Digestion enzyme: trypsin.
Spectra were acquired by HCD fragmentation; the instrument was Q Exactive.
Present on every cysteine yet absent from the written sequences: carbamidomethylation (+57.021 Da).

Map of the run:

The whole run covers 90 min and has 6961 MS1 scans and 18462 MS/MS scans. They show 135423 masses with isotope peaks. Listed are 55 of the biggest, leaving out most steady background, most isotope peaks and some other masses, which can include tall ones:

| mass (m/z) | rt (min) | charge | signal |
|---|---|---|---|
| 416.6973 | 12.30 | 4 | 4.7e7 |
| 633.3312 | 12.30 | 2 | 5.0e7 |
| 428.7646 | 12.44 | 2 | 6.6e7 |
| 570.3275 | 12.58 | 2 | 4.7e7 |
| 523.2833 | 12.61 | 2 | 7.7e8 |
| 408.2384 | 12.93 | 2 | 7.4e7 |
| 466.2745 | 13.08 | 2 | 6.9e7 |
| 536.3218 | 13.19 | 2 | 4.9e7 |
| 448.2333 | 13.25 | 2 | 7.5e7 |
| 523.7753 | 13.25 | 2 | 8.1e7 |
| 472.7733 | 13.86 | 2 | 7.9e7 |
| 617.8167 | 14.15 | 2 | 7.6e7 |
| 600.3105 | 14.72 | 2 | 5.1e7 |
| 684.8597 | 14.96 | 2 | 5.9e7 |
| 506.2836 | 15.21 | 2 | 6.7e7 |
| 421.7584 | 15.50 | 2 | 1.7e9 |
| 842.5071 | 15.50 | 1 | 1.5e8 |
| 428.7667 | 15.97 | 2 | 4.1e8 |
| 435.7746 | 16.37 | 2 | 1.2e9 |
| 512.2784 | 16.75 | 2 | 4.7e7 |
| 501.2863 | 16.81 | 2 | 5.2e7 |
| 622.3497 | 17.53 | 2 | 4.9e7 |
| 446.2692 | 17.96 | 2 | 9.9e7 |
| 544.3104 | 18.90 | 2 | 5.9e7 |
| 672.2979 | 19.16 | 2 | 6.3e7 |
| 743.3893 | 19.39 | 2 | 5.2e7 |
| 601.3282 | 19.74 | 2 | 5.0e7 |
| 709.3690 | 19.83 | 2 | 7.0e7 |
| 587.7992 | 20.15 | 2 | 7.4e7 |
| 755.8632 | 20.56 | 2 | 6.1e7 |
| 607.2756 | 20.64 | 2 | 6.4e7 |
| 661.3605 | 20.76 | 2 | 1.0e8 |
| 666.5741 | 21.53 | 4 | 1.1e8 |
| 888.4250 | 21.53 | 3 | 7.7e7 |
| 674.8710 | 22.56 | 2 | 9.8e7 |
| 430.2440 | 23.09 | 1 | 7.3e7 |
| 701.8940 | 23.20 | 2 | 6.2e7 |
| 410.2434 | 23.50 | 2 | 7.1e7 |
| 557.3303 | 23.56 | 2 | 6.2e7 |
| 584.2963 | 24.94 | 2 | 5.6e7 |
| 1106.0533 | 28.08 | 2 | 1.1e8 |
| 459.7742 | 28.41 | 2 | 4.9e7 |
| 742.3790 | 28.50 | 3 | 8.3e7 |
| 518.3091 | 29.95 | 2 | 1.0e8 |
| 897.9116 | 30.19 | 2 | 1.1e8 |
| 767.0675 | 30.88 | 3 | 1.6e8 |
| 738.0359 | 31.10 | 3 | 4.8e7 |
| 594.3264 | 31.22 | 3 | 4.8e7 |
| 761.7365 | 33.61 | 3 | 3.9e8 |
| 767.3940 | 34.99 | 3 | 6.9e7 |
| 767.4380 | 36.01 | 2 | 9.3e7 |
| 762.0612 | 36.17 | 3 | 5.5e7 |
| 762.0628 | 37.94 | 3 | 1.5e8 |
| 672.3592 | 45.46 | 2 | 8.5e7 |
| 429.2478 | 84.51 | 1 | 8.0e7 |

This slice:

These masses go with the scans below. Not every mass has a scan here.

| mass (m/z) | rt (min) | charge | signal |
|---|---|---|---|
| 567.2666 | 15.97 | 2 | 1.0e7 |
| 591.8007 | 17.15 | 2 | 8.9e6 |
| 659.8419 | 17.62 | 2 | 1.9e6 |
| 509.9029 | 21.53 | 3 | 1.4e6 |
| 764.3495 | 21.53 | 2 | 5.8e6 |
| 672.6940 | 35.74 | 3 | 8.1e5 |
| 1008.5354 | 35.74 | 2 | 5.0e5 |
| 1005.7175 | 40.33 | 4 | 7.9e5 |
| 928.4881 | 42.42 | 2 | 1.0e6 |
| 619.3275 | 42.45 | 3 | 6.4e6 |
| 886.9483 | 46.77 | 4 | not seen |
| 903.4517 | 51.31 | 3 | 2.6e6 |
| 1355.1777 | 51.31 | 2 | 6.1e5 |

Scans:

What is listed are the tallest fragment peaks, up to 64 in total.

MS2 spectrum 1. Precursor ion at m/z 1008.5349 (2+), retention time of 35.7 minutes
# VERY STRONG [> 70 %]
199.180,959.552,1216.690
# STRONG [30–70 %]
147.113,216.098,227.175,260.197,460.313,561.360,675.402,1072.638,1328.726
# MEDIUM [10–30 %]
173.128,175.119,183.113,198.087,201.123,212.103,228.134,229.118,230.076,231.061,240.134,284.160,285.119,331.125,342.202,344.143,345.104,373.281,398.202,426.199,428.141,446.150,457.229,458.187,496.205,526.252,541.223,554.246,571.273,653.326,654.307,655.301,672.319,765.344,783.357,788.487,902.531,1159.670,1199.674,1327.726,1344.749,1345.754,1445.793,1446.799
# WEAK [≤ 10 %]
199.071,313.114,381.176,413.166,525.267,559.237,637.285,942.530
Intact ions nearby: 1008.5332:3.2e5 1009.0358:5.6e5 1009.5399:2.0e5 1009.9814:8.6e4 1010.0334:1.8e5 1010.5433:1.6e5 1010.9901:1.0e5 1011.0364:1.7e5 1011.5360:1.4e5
Leading candidate: LLDDNTQGSLGNLNTSLLK, very strong, 99%
Fragment assignments: 147.113 = y1; 173.128 = int SL-CO; 183.113 = int SL-H2O; 198.087 = int NT-H2O; 199.180 = a2; 201.123 = int SL; 216.098 = int NT; 227.175 = b2; 228.134 = int NL; 229.118 = int LD; 230.076 = int DN; 231.061 = int DD; 260.197 = y2; 313.114 = int DNT-H2O; 331.125 = int DNT; 342.202 = b3; 344.143 = int LDD; 345.104 = int DDN; 373.281 = y3; 446.150 = int DDNT; 457.229 = b4; 458.187 = int LDDN; 460.313 = y4; 554.246 = b5-NH3; 561.360 = y5; 571.273 = b5; 654.307 = b6-H2O; 672.319 = b6; 675.402 = y6; 783.357 = b7-NH3; 788.487 = y7; 902.531 = y8; 942.530 = y9-NH3; 959.552 = y9; 1072.638 = y10; 1159.670 = y11; 1216.690 = y12; 1327.726 = y13-NH3; 1328.726 = y13-NH3 13C; 1344.749 = y13; 1345.754 = y13 13C; 1445.793 = y14; 1446.799 = y14 13C

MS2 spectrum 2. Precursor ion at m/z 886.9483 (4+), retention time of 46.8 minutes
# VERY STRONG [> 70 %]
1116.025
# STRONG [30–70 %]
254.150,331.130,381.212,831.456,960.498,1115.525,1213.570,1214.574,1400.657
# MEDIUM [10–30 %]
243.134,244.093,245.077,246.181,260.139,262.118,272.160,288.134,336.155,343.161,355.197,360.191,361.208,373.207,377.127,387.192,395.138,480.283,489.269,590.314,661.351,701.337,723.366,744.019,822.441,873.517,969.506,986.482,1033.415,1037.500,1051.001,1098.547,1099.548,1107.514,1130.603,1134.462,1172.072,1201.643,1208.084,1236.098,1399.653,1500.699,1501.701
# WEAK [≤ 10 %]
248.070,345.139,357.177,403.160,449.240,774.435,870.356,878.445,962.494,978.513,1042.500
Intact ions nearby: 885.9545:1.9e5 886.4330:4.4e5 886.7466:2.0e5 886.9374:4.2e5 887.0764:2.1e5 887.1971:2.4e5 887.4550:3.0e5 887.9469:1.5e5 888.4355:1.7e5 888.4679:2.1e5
Leading candidate: CSFVCPHAAIRPFVLTDEELAGIEGLATQDVK at M+1, very strong, 99%
Fragment assignments: 246.181 = y2; 248.070 = b2; 343.161 = int QDV; 345.139 = int TQD; 357.177 = int GIEG; 361.208 = y3; 377.127 = b3-H2O; 395.138 = b3; 489.269 = y4; 590.314 = y5; 661.351 = y6; 744.019 = b19+++; 774.435 = y7; 831.456 = y8; 878.445 = b15++; 960.498 = y9; 986.482 = b17++; 1051.001 = b18++; 1115.525 = b19++; 1116.025 = b19++ 13C; 1130.603 = y11; 1172.072 = b20++; 1201.643 = y12; 1236.098 = b22++

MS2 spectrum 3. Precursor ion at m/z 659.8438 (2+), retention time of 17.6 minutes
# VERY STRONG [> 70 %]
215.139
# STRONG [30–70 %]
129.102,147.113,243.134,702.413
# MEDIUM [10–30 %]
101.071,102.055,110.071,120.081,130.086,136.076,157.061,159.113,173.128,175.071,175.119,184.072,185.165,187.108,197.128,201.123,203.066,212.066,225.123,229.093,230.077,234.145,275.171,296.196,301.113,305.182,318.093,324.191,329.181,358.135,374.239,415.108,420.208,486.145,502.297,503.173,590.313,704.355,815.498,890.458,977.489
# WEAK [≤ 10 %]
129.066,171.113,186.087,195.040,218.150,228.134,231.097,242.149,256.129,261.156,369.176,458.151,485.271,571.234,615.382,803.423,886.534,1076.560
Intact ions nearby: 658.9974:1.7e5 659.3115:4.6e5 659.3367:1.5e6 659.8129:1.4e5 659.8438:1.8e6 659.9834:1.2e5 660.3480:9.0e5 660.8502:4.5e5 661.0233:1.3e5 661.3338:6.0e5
Leading candidate: ELVSSVNGLDASK, strong, 90%
Fragment assignments: 102.055 = a1; 129.102 = y1-H2O; 130.086 = y1-NH3; 147.113 = y1; 215.139 = a2; 225.123 = b2-H2O; 234.145 = y2; 243.134 = b2; 305.182 = y3; 324.191 = b3-H2O; 420.208 = y4; 590.313 = y6; 704.355 = y7; 803.423 = y8; 890.458 = y9; 977.489 = y10; 1076.560 = y11

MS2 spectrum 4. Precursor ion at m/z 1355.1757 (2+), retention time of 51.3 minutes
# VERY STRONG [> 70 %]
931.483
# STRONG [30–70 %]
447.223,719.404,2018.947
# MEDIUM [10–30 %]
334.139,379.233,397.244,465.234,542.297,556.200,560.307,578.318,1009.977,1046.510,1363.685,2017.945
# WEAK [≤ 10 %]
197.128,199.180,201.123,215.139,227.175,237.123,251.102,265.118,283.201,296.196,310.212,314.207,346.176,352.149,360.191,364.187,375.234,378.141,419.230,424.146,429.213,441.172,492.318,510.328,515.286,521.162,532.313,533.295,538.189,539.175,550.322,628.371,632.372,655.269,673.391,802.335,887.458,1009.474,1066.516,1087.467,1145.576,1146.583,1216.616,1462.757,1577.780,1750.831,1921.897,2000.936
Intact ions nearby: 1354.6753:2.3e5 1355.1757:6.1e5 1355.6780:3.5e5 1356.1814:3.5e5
Leading candidate: ITYSLLPGNGDDVFAVDPDSGTVTVR at M+1, moderate, 65%; ITYSLLPGN[Deamidated]GDDVFAVDPDSGTVTVR, very weak, 35%
A deamidated peptide is hard to tell from a heavier isotope of the unmodified one.
Fragment assignments for the first candidate: 197.128 = b2-H2O; 199.180 = int LL-CO; 201.123 = int SL; 215.139 = b2; 227.175 = int LL; 237.123 = int TY-CO; 251.102 = int YS; 265.118 = int TY; 296.196 = int SLL-H2O; 314.207 = int SLL; 334.139 = int TYS-H2O; 346.176 = int YSL-H2O; 352.149 = int TYS; 360.191 = b3-H2O; 364.187 = int YSL; 375.234 = y3; 441.172 = int PGNGD; 447.223 = b4-H2O; 465.234 = b4; 550.322 = a5; 556.200 = int PGNGDD; 560.307 = b5-H2O; 578.318 = b5; 632.372 = y6; 673.391 = b6-H2O; 719.404 = y7; 931.483 = y9; 1009.474 = y20++; 1009.977 = y20++ 13C; 1046.510 = y10; 1145.576 = y11; 1146.583 = y11 13C; 1216.616 = y12; 1363.685 = y13; 1462.757 = y14; 1577.780 = y15; 2017.945 = y20; 2018.947 = y20 13C

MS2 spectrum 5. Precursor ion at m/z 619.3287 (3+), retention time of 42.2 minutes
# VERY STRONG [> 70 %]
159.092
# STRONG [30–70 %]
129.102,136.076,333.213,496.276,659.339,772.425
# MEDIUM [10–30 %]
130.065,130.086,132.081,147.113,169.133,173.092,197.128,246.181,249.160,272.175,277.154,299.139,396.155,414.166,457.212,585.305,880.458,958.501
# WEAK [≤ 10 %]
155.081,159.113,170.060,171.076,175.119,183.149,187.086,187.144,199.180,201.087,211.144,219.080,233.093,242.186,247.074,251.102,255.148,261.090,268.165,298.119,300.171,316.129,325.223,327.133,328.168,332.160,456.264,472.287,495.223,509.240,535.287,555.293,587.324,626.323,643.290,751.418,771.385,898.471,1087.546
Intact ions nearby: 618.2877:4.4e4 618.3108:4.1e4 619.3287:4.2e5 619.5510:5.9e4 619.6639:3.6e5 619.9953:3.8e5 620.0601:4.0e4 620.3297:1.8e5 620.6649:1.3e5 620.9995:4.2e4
Leading candidate: EAIKPVMEWLYYSVK, very strong, 99%
Fragment assignments: 129.102 = y1-H2O; 130.086 = y1-NH3; 136.076 = imm(Y); 147.113 = y1; 159.092 = imm(W); 169.133 = int PV-CO; 173.092 = a2; 197.128 = int PV; 201.087 = b2; 233.093 = int ME-CO; 242.186 = int IK; 246.181 = y2; 249.160 = int LY-CO; 251.102 = int YS; 261.090 = int ME; 272.175 = int WL-CO; 277.154 = int LY; 298.119 = int EW-H2O; 299.139 = int YY-CO; 300.171 = int WL; 316.129 = int EW; 325.223 = int KPV; 327.133 = int YY; 328.168 = int PVM; 333.213 = y3; 396.155 = int YYS-H2O; 414.166 = int YYS; 456.264 = int KPVM; 457.212 = int PVME; 496.276 = y4; 643.290 = int PVMEW; 659.339 = y5; 751.418 = b7-H2O; 772.425 = y6; 880.458 = b8-H2O; 898.471 = b8; 958.501 = y7; 1087.546 = y8

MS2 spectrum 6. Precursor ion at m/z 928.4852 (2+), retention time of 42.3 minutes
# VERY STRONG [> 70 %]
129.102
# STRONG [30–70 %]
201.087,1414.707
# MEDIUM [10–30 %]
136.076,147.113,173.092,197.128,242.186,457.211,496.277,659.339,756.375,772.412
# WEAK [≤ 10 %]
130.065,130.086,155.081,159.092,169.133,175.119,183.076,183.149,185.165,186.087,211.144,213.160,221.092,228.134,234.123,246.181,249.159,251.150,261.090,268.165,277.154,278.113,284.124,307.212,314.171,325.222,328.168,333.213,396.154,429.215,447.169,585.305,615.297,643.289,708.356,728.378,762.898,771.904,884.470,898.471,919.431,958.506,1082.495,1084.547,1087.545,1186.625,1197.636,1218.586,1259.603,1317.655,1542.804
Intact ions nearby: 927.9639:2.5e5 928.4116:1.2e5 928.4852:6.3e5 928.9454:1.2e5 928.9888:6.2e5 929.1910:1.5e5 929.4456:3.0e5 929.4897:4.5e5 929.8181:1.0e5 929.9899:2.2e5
The same neutral mass as scan 5, in a different charge state and at about the same time. The peaks in common include scan 5's b8, y1, y2, y3, y4, y5, y7 and y8.
Leading candidate: EAIKPVMEWLYYSVK, very strong, 99%
Fragment assignments: 129.102 = y1-H2O; 130.086 = y1-NH3; 136.076 = imm(Y); 147.113 = y1; 159.092 = imm(W); 169.133 = int PV-CO; 173.092 = a2; 183.076 = b2-H2O; 197.128 = int PV; 201.087 = b2; 242.186 = int IK; 246.181 = y2; 249.159 = int LY-CO; 261.090 = int ME; 277.154 = int LY; 314.171 = b3; 325.222 = int KPV; 328.168 = int PVM; 333.213 = y3; 429.215 = int EWL; 447.169 = int MEW; 457.211 = int PVME; 496.277 = y4; 643.289 = int PVMEW; 659.339 = y5; 756.375 = int PVMEWL; 762.898 = y12-H2O++; 771.904 = y12++; 898.471 = b8; 958.506 = y7; 1084.547 = b9; 1087.545 = y8; 1197.636 = b10; 1218.586 = y9; 1317.655 = y10; 1414.707 = y11; 1542.804 = y12

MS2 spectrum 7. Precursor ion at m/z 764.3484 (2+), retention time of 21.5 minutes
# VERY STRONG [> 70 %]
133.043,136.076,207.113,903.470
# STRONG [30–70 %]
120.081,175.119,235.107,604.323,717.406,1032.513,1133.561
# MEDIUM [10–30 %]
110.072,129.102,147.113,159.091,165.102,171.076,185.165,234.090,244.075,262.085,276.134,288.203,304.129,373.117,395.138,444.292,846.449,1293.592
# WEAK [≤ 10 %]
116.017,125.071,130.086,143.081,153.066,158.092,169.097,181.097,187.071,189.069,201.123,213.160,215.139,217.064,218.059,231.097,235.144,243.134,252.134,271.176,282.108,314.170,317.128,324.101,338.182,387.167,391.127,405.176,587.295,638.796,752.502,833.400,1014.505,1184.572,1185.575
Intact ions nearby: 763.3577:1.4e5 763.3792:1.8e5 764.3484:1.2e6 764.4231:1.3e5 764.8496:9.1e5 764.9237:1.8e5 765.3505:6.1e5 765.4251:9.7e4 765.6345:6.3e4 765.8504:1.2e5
Leading candidate: AYCTEGEICGVLR, very strong, 99%
Fragment assignments: 133.043 = imm(C(cam)); 136.076 = imm(Y); 158.092 = y1-NH3; 175.119 = y1; 185.165 = int VL-CO; 187.071 = int EG; 207.113 = a2; 213.160 = int VL; 215.139 = int EI-CO; 218.059 = int CG; 231.097 = int TE; 234.090 = int CT-CO; 235.107 = b2; 243.134 = int EI; 244.075 = int CT-H2O; 262.085 = int CT; 271.176 = y2-NH3; 288.203 = y2; 317.128 = int CGV; 324.101 = int YC; 373.117 = int CTE-H2O; 391.127 = int CTE; 395.138 = b3; 444.292 = y4; 587.295 = y5-NH3; 604.323 = y5; 717.406 = y6; 846.449 = y7; 903.470 = y8; 1014.505 = y9-H2O; 1032.513 = y9; 1133.561 = y10; 1293.592 = y11

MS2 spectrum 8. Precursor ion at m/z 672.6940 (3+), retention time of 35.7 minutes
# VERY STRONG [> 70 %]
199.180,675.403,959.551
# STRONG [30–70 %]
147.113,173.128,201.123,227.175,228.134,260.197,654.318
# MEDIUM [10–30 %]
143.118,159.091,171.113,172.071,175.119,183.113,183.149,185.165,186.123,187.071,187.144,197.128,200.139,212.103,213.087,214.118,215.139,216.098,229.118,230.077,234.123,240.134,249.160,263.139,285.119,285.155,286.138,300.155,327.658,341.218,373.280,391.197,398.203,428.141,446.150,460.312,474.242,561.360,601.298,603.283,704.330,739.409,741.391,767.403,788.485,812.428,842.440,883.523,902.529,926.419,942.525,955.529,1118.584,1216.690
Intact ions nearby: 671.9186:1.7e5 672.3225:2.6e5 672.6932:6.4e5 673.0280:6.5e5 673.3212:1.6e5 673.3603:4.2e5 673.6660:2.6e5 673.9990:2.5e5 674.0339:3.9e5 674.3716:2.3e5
The same neutral mass as scan 1, in a different charge state and at about the same time. Recurring here: that scan's y3, y4, y5, y6, y7, y8, y9 and y12.
Leading candidate: LLDDNTQGSLGNLNTSLLK, very strong, 99%
Fragment assignments: 143.118 = int LG-CO; 147.113 = y1; 171.113 = int LG; 172.071 = int GN; 173.128 = int SL-CO; 183.113 = int SL-H2O; 187.144 = y3++; 199.180 = a2; 200.139 = int NL-CO; 201.123 = int SL; 216.098 = int NT; 227.175 = b2; 228.134 = int NL; 229.118 = int LD; 230.077 = int DN; 260.197 = y2; 285.155 = int LGN; 373.280 = y3; 446.150 = int DDNT; 460.312 = y4; 561.360 = y5; 675.403 = y6; 788.485 = y7; 902.529 = y8; 926.419 = b9-H2O; 942.525 = y9-NH3; 959.551 = y9; 1216.690 = y12

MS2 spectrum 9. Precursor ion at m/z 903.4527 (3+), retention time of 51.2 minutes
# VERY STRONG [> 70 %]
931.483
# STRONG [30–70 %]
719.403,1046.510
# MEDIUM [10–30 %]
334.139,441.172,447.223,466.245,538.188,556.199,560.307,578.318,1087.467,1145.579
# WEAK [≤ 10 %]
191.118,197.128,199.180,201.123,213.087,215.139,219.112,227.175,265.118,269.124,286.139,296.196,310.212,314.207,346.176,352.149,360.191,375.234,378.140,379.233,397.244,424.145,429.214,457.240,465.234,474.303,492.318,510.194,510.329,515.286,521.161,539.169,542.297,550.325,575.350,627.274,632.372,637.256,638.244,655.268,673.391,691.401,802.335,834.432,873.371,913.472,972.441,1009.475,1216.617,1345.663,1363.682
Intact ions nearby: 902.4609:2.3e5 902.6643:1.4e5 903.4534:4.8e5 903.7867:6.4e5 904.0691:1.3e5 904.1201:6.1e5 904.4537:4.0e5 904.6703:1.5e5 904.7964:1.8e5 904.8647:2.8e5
Leading candidate: ITYSLLPGNGDDVFAVDPDSGTVTVR, very strong, 99%
Fragment assignments: 191.118 = int FA-CO; 197.128 = b2-H2O; 199.180 = int LL-CO; 201.123 = int SL; 213.087 = int DP; 215.139 = b2; 219.112 = int FA; 227.175 = int LL; 265.118 = int TY; 269.124 = int PGN; 286.139 = int AVD; 296.196 = int SLL-H2O; 314.207 = int SLL; 334.139 = int TYS-H2O; 352.149 = int TYS; 360.191 = b3-H2O; 375.234 = y3; 441.172 = int PGNGD; 447.223 = b4-H2O; 457.240 = y9-H2O++; 465.234 = b4; 466.245 = y9++; 474.303 = y4; 550.325 = a5; 556.199 = int PGNGDD; 560.307 = b5-H2O; 575.350 = y5; 578.318 = b5; 632.372 = y6; 673.391 = b6-H2O; 691.401 = b6; 719.403 = y7; 834.432 = y8; 913.472 = y9-H2O; 931.483 = y9; 1009.475 = y20++; 1046.510 = y10; 1145.579 = y11; 1216.617 = y12; 1345.663 = b13; 1363.682 = y13

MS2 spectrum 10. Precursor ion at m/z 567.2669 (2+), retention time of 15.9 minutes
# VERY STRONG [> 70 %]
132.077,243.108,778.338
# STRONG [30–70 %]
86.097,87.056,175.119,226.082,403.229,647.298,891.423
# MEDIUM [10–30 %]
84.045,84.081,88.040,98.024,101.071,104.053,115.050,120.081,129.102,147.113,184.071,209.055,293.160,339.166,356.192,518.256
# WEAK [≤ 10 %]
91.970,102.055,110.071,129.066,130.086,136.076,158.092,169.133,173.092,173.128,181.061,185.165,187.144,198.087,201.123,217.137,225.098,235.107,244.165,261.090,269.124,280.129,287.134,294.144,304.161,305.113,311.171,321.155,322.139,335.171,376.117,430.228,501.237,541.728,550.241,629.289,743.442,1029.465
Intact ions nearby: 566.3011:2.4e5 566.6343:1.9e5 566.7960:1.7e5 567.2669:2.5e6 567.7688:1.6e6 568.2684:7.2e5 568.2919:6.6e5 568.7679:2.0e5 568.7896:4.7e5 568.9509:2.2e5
Leading candidate: NQLMEDVER, very strong, 99%
Fragment assignments: 84.045 = imm(E-H2O); 86.097 = imm(L/I); 87.056 = a1; 88.040 = imm(D); 101.071 = imm(Q); 102.055 = imm(E); 104.053 = imm(M); 158.092 = y1-NH3; 175.119 = y1; 225.098 = b2-H2O; 226.082 = b2-NH3; 243.108 = b2; 261.090 = int ME; 287.134 = y2-NH3; 304.161 = y2; 339.166 = b3-NH3; 356.192 = b3; 376.117 = int MED; 403.229 = y3; 518.256 = y4; 629.289 = y5-H2O; 647.298 = y5; 778.338 = y6; 891.423 = y7

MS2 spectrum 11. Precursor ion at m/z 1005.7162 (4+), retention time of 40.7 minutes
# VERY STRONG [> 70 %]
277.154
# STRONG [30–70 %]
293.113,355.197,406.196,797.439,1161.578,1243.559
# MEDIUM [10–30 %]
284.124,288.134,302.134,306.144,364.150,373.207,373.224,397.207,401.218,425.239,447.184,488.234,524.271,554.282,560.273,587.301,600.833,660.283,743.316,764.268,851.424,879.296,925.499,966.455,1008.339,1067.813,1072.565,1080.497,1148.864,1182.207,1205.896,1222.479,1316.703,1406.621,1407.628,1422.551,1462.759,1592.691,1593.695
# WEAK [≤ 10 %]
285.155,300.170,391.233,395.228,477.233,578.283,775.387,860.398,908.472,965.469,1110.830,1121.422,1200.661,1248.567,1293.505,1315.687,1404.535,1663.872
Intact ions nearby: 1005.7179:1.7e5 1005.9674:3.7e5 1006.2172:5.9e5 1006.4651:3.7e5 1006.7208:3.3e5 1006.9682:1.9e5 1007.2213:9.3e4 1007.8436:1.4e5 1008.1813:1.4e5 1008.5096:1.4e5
Leading candidate: IYEATLEDCCAKEDPPACYATVFDKFQPLVDEPK, weak, 45%; LYEATLEDCCAKEDPPACYATVFDKFQPLVDEPK, weak, 45%
The I/L forms fit the peaks equally well.
Fragment assignments for the first candidate: 277.154 = b2; 284.124 = int EAT-H2O; 293.113 = int YE; 302.134 = int EAT; 355.197 = y3-H2O; 364.150 = int YEA; 373.207 = y3; 406.196 = b3; 425.239 = int PLVD; 477.233 = b4; 488.234 = y4; 554.282 = int PLVDE; 560.273 = b5-H2O; 578.283 = b5; 587.301 = y5; 600.833 = y10++; 660.283 = int PPACYA; 797.439 = y7; 908.472 = y8-NH3; 925.499 = y8; 1072.565 = y9; 1161.578 = y20++; 1200.661 = y10; 1248.567 = y32+++; 1315.687 = y11; 1462.759 = y12

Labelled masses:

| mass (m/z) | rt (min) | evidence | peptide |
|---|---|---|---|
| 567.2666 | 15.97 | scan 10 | NQLMEDVER |
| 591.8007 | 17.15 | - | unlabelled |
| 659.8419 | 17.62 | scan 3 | ELVSSVNGLDASK |
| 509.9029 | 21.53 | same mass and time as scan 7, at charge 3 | AYCTEGEICGVLR |
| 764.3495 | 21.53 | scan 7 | AYCTEGEICGVLR |
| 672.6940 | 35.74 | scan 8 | LLDDNTQGSLGNLNTSLLK |
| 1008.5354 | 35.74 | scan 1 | LLDDNTQGSLGNLNTSLLK |
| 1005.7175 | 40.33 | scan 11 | IYEATLEDCCAKEDPPACYATVFDKFQPLVDEPK (I or L uncertain) |
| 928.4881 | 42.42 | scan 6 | EAIKPVMEWLYYSVK |
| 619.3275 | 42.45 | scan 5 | EAIKPVMEWLYYSVK |
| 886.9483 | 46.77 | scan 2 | CSFVCPHAAIRPFVLTDEELAGIEGLATQDVK at M+1 |
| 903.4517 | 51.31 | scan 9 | ITYSLLPGNGDDVFAVDPDSGTVTVR |
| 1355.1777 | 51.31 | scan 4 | ITYSLLPGNGDDVFAVDPDSGTVTVR at M+1 (uncertain) |